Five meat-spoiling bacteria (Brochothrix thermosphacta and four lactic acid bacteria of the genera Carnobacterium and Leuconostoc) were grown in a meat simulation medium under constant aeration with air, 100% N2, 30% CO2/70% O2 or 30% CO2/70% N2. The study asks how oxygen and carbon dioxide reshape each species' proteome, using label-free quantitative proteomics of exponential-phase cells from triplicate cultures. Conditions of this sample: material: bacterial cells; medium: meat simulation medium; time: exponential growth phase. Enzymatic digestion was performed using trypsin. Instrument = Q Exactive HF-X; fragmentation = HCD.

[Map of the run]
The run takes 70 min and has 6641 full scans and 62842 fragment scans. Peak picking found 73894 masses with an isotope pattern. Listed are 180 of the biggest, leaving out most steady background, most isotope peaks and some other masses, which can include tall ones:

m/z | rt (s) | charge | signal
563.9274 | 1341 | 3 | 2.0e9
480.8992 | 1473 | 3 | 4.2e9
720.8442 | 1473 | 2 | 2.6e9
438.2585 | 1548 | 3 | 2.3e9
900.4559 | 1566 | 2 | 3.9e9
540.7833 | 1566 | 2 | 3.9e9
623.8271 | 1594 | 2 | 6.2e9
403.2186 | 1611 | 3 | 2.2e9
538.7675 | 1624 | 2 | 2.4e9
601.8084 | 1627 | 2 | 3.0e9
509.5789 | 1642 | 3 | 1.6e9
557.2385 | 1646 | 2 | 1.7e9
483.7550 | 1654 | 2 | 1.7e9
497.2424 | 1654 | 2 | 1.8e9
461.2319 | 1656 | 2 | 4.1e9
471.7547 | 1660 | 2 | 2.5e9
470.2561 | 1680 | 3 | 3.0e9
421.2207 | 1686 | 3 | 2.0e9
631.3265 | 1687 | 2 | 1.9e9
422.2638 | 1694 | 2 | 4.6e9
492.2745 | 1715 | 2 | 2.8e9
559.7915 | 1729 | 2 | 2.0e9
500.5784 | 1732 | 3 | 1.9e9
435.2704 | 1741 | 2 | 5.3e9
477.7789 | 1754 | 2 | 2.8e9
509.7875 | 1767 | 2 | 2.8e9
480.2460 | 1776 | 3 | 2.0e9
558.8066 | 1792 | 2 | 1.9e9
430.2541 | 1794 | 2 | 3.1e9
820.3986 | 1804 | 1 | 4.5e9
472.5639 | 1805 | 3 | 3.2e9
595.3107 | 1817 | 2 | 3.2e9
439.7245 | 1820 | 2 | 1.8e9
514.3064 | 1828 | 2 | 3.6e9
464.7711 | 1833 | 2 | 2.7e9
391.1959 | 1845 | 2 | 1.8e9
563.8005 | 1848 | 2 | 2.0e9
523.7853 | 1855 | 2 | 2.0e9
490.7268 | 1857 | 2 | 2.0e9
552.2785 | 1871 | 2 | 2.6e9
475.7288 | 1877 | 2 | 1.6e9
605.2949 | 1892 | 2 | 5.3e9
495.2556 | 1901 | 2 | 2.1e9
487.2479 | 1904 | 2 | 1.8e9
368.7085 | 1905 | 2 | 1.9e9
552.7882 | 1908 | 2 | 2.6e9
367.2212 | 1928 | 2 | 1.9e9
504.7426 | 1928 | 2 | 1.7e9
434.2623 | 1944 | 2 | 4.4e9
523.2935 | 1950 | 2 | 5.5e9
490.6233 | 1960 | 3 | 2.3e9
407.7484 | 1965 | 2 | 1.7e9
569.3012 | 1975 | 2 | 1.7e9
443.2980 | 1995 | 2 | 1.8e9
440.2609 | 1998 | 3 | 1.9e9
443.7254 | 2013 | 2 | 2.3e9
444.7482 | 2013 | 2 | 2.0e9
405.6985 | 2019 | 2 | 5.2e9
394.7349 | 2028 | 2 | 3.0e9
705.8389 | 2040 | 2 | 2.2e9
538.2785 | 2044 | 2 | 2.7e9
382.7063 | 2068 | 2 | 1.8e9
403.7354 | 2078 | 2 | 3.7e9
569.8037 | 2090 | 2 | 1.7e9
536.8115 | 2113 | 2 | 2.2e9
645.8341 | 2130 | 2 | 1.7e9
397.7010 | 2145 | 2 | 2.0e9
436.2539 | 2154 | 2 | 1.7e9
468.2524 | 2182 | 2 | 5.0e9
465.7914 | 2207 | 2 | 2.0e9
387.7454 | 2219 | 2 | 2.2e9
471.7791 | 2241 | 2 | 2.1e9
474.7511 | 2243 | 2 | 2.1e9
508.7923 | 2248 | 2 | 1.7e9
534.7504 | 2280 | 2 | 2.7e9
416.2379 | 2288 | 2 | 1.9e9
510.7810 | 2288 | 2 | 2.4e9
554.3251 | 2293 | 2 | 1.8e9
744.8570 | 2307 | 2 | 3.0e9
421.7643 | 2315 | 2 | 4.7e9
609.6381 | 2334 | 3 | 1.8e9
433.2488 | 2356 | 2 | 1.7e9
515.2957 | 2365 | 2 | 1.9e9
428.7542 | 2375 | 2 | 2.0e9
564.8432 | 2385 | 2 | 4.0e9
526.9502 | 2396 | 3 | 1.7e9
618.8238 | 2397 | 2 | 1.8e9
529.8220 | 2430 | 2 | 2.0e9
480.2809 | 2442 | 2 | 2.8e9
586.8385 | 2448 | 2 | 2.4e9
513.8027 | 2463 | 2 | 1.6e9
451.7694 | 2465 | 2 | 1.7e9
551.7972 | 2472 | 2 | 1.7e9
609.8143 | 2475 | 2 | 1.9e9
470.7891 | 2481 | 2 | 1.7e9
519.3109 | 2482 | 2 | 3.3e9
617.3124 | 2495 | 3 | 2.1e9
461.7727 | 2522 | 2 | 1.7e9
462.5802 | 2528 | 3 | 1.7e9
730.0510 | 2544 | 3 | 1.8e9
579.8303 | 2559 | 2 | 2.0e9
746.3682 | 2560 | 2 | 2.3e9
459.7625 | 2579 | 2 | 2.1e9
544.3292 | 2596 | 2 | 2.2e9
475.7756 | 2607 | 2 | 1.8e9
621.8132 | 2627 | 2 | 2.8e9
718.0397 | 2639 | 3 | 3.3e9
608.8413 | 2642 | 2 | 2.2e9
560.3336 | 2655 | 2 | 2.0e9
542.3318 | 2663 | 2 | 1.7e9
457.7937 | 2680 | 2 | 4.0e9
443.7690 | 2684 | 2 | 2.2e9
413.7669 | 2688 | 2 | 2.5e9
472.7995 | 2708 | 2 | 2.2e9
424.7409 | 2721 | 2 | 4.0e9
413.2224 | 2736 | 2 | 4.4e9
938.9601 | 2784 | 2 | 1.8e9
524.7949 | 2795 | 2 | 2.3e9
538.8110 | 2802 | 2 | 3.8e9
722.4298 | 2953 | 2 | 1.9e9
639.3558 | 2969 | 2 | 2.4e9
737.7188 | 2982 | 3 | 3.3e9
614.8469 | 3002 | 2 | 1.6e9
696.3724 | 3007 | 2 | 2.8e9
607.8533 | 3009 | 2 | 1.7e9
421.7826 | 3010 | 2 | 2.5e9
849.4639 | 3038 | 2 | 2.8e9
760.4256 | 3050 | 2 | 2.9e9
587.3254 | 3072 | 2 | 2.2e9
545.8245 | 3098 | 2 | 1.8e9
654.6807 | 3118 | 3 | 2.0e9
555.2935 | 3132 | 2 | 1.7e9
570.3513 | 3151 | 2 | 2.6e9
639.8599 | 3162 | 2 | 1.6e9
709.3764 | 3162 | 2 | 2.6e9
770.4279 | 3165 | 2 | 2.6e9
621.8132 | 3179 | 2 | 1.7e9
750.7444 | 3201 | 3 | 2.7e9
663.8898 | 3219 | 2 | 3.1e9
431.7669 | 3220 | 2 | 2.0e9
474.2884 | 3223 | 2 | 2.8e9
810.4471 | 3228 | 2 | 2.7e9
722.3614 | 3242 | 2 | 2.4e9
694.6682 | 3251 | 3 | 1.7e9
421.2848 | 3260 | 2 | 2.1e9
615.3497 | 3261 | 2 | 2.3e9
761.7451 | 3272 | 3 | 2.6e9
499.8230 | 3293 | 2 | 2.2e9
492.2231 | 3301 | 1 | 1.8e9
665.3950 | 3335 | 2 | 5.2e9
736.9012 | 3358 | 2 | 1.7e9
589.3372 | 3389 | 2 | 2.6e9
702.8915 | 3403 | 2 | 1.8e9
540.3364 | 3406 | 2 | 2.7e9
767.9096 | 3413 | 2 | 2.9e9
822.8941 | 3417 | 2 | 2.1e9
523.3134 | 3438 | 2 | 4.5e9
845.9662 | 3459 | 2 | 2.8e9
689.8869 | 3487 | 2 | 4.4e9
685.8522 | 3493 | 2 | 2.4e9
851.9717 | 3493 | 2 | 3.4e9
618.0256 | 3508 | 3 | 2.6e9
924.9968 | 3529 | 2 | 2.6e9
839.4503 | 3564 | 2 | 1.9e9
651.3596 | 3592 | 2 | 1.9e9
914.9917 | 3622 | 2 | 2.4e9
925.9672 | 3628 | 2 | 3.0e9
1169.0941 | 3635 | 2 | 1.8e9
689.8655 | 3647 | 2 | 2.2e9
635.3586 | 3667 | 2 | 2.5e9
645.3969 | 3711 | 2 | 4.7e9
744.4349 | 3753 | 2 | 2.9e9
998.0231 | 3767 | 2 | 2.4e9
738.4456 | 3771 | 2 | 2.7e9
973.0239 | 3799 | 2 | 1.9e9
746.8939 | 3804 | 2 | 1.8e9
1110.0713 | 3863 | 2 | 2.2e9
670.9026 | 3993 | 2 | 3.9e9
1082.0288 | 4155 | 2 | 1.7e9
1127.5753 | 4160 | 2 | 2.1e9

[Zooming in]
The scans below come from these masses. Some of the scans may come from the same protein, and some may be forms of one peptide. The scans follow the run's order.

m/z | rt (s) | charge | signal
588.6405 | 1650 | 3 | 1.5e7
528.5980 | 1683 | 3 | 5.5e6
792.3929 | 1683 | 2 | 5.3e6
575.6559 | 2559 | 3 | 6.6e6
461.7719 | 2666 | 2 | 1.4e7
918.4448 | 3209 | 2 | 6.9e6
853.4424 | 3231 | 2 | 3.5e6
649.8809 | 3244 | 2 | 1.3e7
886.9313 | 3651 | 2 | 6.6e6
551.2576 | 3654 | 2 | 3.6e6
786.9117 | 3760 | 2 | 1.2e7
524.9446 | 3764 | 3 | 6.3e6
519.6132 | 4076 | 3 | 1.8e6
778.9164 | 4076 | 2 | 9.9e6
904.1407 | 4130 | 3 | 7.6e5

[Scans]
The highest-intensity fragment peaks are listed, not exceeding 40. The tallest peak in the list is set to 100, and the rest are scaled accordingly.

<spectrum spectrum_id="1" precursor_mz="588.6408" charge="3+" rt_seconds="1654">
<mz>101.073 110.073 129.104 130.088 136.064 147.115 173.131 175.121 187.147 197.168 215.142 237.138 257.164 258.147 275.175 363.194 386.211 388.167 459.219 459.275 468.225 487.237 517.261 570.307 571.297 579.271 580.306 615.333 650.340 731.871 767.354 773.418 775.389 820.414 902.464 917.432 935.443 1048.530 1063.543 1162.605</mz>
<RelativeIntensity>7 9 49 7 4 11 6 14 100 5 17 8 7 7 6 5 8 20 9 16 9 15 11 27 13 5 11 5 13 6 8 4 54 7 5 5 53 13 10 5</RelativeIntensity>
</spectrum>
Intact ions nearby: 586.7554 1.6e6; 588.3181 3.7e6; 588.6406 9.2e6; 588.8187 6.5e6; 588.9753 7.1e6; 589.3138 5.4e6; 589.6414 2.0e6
Putative peptide: TISYHVKPASTSESEK
Certainty: secure, 99%
Protein: GntR family transcriptional regulator (RAK27_08960, A0AAW9JQ40)
Fragment assignments:
187.147,a2
775.389,y14²⁺
935.443,y9
129.104,y1-H2O
388.167,internal SYH
215.142,b2
487.237,internal SYHV
650.340,y12²⁺
147.115,y1
517.261,y14³⁺
1063.543,y10
459.219,y9-H2O²⁺
110.073,imm. H
468.225,y9²⁺
237.138,internal HV
767.354,y7
130.088,y1-NH3
258.147,y2-H2O
731.871,y13²⁺
917.432,y9-H2O
1162.605,y11
579.271,y5
363.194,y3
Probable second peptide in the scan: KIDSLTDEQK/2 at m/z 588.82, with y2 275.175, b7 773.418, y7 820.414, b8 902.464, y9 1048.530

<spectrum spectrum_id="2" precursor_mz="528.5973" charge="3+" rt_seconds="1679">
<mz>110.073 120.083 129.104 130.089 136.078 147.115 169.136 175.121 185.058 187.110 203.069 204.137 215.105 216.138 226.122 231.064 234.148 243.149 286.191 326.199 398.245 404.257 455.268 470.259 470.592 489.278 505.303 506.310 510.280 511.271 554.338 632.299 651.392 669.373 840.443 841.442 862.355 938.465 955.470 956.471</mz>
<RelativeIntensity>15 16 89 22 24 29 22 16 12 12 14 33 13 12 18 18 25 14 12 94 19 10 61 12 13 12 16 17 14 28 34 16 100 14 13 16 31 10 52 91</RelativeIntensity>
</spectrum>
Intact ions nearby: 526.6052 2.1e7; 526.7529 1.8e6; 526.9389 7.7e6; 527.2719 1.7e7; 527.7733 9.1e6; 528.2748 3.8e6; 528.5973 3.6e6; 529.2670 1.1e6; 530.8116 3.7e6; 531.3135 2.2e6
Putative peptide: DDSKATEDAPVGPGPK
Certainty: probable, 90%
Protein: Dipeptidase PepV (pepV, A0AAW9K5N3)
Fragment assignments:
651.392,y7
326.199,y7²⁺
129.104,y1-H2O
455.268,y5
554.338,y6
862.355,b8
147.115,y1
130.089,y1-NH3
398.245,y4
231.064,b2
203.069,a2

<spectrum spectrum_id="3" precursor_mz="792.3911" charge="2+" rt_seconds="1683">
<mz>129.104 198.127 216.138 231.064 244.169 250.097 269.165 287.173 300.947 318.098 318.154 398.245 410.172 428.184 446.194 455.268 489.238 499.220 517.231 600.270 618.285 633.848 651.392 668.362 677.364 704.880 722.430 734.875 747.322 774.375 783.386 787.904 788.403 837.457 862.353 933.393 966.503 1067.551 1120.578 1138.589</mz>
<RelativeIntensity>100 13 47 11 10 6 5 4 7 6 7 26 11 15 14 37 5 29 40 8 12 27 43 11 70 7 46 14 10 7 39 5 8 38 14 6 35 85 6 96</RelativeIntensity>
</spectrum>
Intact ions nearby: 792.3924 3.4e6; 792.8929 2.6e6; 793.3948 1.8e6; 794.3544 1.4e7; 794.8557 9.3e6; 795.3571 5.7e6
Same neutral mass as scan 2, in a different charge state and at about the same time. Recurring here: that scan's b2, b8, y4, y5 and y7.
Putative peptide: DDSKATEDAPVGPGPK
Certainty: secure, 99%
Protein: Dipeptidase PepV (pepV, A0AAW9K5N3)
Fragment assignments:
129.104,y1-H2O
1138.589,y12
1067.551,y11
677.364,y14²⁺
216.138,internal SK
722.430,y8
651.392,y7
517.231,b5
783.386,prec-H2O²⁺
837.457,y9
455.268,y5
966.503,y10
499.220,b5-H2O
633.848,y13²⁺
398.245,y4
428.184,b4-H2O
862.353,b8
446.194,b4
734.875,y15²⁺
198.127,internal SK-H2O
618.285,b6
668.362,y14-H2O²⁺
231.064,b2
244.169,y2
747.322,b7
600.270,b6-H2O
933.393,b9
1120.578,y12-H2O
318.098,b3
489.238,a5
269.165,internal SKA-H2O
287.173,internal SKA

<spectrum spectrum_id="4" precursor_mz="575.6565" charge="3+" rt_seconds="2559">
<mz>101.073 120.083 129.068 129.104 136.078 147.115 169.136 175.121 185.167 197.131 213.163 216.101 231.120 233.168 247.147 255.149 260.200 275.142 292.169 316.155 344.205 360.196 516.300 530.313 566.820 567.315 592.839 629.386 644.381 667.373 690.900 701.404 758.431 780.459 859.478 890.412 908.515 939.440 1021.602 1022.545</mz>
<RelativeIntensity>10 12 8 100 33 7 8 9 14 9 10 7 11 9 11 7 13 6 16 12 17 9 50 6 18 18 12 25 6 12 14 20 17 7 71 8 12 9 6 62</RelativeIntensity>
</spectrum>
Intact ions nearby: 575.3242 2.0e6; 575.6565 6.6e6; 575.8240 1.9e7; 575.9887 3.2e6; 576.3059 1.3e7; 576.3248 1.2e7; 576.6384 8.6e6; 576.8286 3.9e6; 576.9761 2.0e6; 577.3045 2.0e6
Putative peptide: GANTPVYIQIHNQIR with an M+1 precursor
Certainty: secure, 98%
Protein: GntR family transcriptional regulator (RAK27_08960, A0AAW9JQ40)
Fragment assignments:
136.078,imm. Y
690.900,y11²⁺
667.373,y5
592.839,y9²⁺
908.515,y7
101.073,a2
175.121,y1
129.068,b2
780.459,y6
530.313,y4
1021.602,y8

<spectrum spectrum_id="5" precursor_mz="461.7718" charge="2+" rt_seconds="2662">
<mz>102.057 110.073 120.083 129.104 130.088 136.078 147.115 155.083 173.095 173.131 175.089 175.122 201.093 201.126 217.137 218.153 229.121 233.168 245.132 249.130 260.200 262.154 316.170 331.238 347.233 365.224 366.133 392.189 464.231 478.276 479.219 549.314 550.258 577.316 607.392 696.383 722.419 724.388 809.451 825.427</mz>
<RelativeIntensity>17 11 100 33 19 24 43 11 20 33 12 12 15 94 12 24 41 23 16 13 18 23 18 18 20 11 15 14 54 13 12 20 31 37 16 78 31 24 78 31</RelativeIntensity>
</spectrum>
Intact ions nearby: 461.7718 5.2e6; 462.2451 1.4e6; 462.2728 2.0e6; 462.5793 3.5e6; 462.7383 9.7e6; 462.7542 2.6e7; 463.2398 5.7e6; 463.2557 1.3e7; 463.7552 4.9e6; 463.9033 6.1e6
Putative peptide: ISDYLAIK
Certainty: secure, 99%
Protein: GntR family transcriptional regulator (RAK27_08960, A0AAW9JQ40)
Fragment assignments:
201.126,b2
809.451,y7
147.115,y1
129.104,y1-H2O
173.131,a2
722.419,y6
136.078,imm. Y
130.088,y1-NH3
260.200,y2
331.238,y3
607.392,y5
366.133,internal SDY
392.189,internal DYL
479.219,b4
Probable second peptide in the scan: VEFAMTVK/2 at m/z 462.75, with b2 229.121, y3 347.233, y4 478.276, y5 549.314, y6 696.383, y7 825.427

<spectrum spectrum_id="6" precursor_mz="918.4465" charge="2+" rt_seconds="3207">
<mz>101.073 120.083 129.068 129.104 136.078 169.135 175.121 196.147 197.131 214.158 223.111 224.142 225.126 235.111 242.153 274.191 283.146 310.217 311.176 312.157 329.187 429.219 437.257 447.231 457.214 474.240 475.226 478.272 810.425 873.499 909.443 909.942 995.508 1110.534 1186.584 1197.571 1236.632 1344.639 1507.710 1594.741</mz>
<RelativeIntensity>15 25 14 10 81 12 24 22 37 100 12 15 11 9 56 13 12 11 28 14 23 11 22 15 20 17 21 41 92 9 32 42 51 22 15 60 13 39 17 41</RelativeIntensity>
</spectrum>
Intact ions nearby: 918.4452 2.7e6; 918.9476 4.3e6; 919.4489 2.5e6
Putative peptide: QISYFSDGQPFEYVR
Certainty: secure, 99%
Protein: GntR family transcriptional regulator (RAK27_08960, A0AAW9JQ40)
Fragment assignments:
214.158,a2
810.425,y6
136.078,imm. Y
1197.571,y10
242.153,b2
995.508,y8
909.942,prec-H2O²⁺ isotope
1594.741,y13
1344.639,y11
909.443,prec-H2O²⁺
311.176,b3-H2O
120.083,imm. F
175.121,y1
329.187,b3
1110.534,y9
437.257,y3
475.226,b4-NH3
474.240,b4-H2O
1507.710,y12
101.073,a1
224.142,b2-H2O
312.157,b3-NH3
274.191,y2
283.146,internal GQP
225.126,b2-NH3
235.111,internal FS

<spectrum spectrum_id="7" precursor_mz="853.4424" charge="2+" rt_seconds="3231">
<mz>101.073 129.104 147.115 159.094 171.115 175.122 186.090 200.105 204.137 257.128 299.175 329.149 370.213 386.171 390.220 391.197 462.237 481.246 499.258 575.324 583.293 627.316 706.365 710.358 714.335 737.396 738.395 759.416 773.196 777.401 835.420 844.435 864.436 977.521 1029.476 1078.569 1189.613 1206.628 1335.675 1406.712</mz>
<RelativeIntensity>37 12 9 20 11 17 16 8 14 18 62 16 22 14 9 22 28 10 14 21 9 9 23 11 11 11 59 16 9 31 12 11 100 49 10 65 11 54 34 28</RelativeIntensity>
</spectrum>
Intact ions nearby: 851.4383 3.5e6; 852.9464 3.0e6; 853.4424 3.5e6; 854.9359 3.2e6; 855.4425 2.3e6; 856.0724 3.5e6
Putative peptide: IGQAEQTISAMLASER with an M+1 precursor
Certainty: secure, 99%
Protein: GntR family transcriptional regulator (RAK27_08960, A0AAW9JQ40)
Fragment assignments:
864.436,y8
1078.569,y10
299.175,b3
1206.628,y11
977.521,y9
101.073,imm. Q
1335.675,y12
777.401,y7
1406.712,y13
462.237,y4
706.365,y6
370.213,b4
391.197,y3
575.324,y5
257.128,internal GQA
175.122,y1
186.090,internal GQ
329.149,internal QAE
386.171,internal GQAE
499.258,b5
1189.613,y11-NH3
844.435,prec-NH3²⁺
710.358,b7-H2O
171.115,b2
481.246,b5-H2O
627.316,b6
200.105,internal QA

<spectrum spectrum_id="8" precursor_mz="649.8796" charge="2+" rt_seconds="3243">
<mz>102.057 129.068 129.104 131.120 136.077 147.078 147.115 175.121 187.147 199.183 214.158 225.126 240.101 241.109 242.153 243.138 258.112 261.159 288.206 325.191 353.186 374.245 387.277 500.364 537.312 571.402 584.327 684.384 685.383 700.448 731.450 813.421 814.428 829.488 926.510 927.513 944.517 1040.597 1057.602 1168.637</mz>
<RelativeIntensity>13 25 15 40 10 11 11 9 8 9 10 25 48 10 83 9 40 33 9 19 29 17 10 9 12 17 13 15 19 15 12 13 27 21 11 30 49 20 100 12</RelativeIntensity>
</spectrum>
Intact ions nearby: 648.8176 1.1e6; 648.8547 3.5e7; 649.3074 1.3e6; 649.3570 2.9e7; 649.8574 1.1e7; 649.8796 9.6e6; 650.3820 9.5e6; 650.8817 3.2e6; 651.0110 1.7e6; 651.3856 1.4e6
Putative peptide: LQLDEEALVLR
Certainty: secure, 99%
Protein: GntR family transcriptional regulator (RAK27_08960, A0AAW9JQ40)
Fragment assignments:
1057.602,y9
242.153,b2
944.517,y8
225.126,b2-NH3
829.488,y7
571.402,y5
700.448,y6
102.057,imm. E
584.327,y10-H2O²⁺
1168.637,y10-NH3
926.510,y8-H2O
387.277,y3
214.158,a2
288.206,y2
500.364,y4
175.121,y1
Probable second peptide in the scan: EQILEFYINK/2 at m/z 648.85, with y1 147.115, b2 258.112, y2 261.159, y3 374.245, y4 537.312, y5 684.384, y6 813.421

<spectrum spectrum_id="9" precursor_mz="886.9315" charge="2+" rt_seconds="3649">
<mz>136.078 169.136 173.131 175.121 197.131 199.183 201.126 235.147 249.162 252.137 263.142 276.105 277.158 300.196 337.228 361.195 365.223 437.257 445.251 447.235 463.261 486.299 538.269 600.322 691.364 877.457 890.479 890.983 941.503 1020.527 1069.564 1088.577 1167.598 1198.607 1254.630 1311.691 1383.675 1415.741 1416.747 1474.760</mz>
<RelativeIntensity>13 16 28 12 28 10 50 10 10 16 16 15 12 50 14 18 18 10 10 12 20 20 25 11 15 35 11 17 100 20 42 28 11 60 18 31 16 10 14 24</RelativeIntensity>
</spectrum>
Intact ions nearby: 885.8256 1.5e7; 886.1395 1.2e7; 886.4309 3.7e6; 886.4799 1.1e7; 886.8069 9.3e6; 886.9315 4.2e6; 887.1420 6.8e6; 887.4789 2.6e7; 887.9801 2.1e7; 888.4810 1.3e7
Putative peptide: MSGIESFTDIMLSQGR with an M+1 precursor
Certainty: probable, 90%
Protein: GntR family transcriptional regulator (RAK27_08960, A0AAW9JQ40)
Fragment assignments:
1020.527,y9
1254.630,y11
1383.675,y12
276.105,b3
691.364,y6
447.235,y4
175.121,y1
1167.598,y10

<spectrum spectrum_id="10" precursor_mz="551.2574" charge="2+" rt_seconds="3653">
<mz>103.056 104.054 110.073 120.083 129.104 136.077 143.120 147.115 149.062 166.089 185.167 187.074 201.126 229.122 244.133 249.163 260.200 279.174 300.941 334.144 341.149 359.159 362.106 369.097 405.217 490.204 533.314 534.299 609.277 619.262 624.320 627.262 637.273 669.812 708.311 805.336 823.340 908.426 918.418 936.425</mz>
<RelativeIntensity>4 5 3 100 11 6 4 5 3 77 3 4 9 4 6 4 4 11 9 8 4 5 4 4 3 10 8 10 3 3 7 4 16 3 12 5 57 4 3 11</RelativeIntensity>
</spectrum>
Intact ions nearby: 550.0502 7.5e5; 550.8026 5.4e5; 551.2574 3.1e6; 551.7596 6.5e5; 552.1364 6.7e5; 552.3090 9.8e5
Putative peptide: KDDMFADLF
Certainty: secure, 99%
Protein: Dipeptidase PepV (pepV, A0AAW9K5N3)
Fragment assignments:
120.083,imm. F
166.089,y1
823.340,b7
637.273,b5
708.311,b6
936.425,b8
279.174,y2
490.204,b4
201.126,internal DL-CO
334.144,internal FAD
244.133,b2
104.054,imm. M
359.159,b3
805.336,b7-H2O
229.122,internal DL
908.426,a8
362.106,internal DDM
187.074,internal AD
341.149,b3-H2O
609.277,a5
619.262,b5-H2O
918.418,b8-H2O

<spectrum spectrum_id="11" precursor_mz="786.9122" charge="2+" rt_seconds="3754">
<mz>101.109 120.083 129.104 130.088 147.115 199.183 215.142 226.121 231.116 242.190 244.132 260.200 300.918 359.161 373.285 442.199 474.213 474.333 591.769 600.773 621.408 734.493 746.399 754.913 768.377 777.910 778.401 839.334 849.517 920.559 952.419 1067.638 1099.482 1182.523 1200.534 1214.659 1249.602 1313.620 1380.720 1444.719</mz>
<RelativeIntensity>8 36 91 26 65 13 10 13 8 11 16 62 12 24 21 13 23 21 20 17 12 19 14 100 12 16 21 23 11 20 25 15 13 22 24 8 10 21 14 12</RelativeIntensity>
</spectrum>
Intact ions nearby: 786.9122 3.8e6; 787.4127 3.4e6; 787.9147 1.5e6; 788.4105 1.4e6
Putative peptide: KDDM[Oxidation]FADLFTLLK
Certainty: secure, 99%
Protein: Dipeptidase PepV (pepV, A0AAW9K5N3)
Fragment assignments:
754.913,prec-CH4SO²⁺
129.104,y1-H2O
147.115,y1
260.200,y2
120.083,imm. F
130.088,y1-NH3
952.419,b8
359.161,b3
1200.534,b10
839.334,b7
1182.523,b10-H2O
474.333,y4
1313.620,b11
373.285,y3
778.401,prec-NH3²⁺
591.769,b10-H2O²⁺
920.559,y8
734.493,y6
600.773,b10²⁺
244.132,b2
777.910,prec-H2O²⁺
1067.638,y9
1380.720,y12-CH4SO
226.121,b2-H2O
1099.482,b9
442.199,b4-CH4SO
1444.719,y12
621.408,y5
849.517,y7
242.190,y2-H2O
215.142,internal TL
1214.659,y10
101.109,a1

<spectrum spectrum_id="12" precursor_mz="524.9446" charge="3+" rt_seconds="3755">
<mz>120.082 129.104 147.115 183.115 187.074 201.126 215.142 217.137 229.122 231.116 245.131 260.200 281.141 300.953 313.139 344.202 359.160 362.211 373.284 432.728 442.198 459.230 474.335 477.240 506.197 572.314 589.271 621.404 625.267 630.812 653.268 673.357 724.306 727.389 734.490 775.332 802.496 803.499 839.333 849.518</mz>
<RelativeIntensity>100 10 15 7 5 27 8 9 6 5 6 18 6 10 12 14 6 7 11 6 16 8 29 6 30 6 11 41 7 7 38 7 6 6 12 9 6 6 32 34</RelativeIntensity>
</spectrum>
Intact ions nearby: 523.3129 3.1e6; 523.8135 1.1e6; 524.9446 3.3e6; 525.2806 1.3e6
The same neutral mass as scan 11, at another charge and at about the same time. The peaks in common include scan 11's b7, y1, y2, y3, y4, y5, y6 and y7.
Putative peptide: KDDM[Oxidation]FADLFTLLK
Certainty: secure, 99%
Protein: Dipeptidase PepV (pepV, A0AAW9K5N3)
Fragment assignments:
120.082,imm. F
621.404,y5
653.268,b5
849.518,y7
839.333,b7
506.197,b4
474.335,y4
201.126,internal DL-CO
260.200,y2
442.198,b4-CH4SO
147.115,y1
344.202,internal LFT-H2O
734.490,y6
373.284,y3
589.271,b5-CH4SO
129.104,y1-H2O
775.332,b7-CH4SO
215.142,internal TL
362.211,internal LFT
724.306,b6
359.160,b3
229.122,internal DL
477.240,internal DLFT
187.074,internal AD

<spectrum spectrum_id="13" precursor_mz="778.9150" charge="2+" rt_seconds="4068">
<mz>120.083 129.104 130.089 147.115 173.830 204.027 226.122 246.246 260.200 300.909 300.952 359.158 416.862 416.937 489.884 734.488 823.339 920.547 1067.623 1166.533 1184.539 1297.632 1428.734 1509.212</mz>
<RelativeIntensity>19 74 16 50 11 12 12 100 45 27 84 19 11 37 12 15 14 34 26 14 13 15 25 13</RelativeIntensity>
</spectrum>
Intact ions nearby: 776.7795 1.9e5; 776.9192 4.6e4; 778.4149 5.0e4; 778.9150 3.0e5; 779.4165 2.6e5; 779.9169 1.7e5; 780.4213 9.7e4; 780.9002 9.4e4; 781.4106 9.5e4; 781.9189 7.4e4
Relative to scan 11, the neutral mass is about 15.99 Da lighter. Shared peaks include scan 11's b3, y1, y2, y6, y8 and y9. Moved by the same mass: that scan's b7 to 823.339, b10 to 1184.539, b11 to 1297.632, y12 to 1428.734.
Putative peptide: KDDMFADLFTLLK
Certainty: secure, 99%
Protein: Dipeptidase PepV (pepV, A0AAW9K5N3)
Fragment assignments:
129.104,y1-H2O
147.115,y1
260.200,y2
920.547,y8
1067.623,y9
1428.734,y12
120.083,imm. F
359.158,b3
130.089,y1-NH3
734.488,y6
1297.632,b11
1166.533,b10-H2O
823.339,b7
1184.539,b10
226.122,b2-H2O

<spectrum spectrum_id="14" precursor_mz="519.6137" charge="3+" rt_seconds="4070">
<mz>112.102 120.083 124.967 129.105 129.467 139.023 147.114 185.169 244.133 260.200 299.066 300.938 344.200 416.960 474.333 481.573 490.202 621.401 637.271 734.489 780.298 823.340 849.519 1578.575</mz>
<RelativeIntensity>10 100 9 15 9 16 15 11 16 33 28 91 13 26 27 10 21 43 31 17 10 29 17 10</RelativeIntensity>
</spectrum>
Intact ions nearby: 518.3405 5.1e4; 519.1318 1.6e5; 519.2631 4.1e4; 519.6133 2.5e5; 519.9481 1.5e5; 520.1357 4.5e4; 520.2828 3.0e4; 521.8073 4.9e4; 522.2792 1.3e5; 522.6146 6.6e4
Same neutral mass as scan 13, at another charge and at about the same time. The peaks in common include scan 13's b7, y1, y2 and y6.
Putative peptide: KDDMFADLFTLLK
Certainty: secure, 99%
Protein: Dipeptidase PepV (pepV, A0AAW9K5N3)
Fragment assignments:
120.083,imm. F
621.401,y5
260.200,y2
637.271,b5
823.340,b7
474.333,y4
490.202,b4
734.489,y6
849.519,y7
244.133,b2
147.114,y1
129.105,y1-H2O

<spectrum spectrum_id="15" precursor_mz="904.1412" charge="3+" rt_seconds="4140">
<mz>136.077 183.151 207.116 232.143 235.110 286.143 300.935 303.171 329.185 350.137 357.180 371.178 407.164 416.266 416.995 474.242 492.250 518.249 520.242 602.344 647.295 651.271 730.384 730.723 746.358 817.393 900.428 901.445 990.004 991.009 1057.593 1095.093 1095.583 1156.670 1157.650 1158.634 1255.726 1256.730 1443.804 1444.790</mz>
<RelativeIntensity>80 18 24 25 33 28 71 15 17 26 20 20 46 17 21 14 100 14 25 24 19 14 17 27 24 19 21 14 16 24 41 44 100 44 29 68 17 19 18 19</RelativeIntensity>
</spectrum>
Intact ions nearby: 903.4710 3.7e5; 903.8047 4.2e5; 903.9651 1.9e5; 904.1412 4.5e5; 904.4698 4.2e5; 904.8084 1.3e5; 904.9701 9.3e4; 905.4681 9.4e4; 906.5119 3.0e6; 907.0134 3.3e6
Putative peptide: YADGIPIC[Carbamidomethyl]FEVATIPYHVVESLSK with an M+2 precursor
Certainty: probable, 90%
Protein: GntR family transcriptional regulator (RAK27_08960, A0AAW9JQ40)
Fragment assignments:
492.250,a5
136.077,imm. Y
1158.634,y10
407.164,b4
1095.093,y19²⁺
235.110,b2
286.143,internal DGI
350.137,b3
520.242,b5
207.116,a2
746.358,internal PIC[Carbamidomethyl]FEV
357.180,internal ADGI
371.178,internal PIC[Carbamidomethyl]
647.295,internal PIC[Carbamidomethyl]FE
1443.804,y13
730.384,b7
990.004,y17²⁺
518.249,internal PIC[Carbamidomethyl]F

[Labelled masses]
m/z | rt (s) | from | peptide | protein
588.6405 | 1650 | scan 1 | TISYHVKPASTSESEK | GntR family transcriptional regulator (A0AAW9JQ40)
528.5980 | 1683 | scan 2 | DDSKATEDAPVGPGPK | pepV
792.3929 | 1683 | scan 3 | DDSKATEDAPVGPGPK | pepV
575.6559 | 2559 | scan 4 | GANTPVYIQIHNQIR with an M+1 precursor | GntR family transcriptional regulator (A0AAW9JQ40)
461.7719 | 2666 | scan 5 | ISDYLAIK | GntR family transcriptional regulator (A0AAW9JQ40)
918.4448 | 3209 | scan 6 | QISYFSDGQPFEYVR | GntR family transcriptional regulator (A0AAW9JQ40)
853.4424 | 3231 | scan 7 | IGQAEQTISAMLASER with an M+1 precursor | GntR family transcriptional regulator (A0AAW9JQ40)
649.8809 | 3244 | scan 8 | LQLDEEALVLR | GntR family transcriptional regulator (A0AAW9JQ40)
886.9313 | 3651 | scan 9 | MSGIESFTDIMLSQGR with an M+1 precursor | GntR family transcriptional regulator (A0AAW9JQ40)
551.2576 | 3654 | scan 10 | KDDMFADLF | pepV
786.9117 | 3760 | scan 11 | KDDM[Oxidation]FADLFTLLK | pepV
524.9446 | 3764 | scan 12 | KDDM[Oxidation]FADLFTLLK | pepV
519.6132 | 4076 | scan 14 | KDDMFADLFTLLK | pepV
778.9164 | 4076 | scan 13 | KDDMFADLFTLLK | pepV
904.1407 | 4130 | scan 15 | YADGIPIC[Carbamidomethyl]FEVATIPYHVVESLSK with an M+2 precursor | GntR family transcriptional regulator (A0AAW9JQ40)

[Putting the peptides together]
- Scans 1, 4, 5, 6, 7, 8, 9 and 15: 8 peptides of GntR family transcriptional regulator (RAK27_08960, A0AAW9JQ40). These scans cover residues 2-16, 79-94, 100-126, 132-155, 174-197 and 207-221 of its 237 residues.
- Scans 2, 3, 10, 11, 12, 13 and 14: 3 peptides of Dipeptidase PepV (pepV, A0AAW9K5N3). These scans cover residues 13-25 and 31-46 of its 466 residues.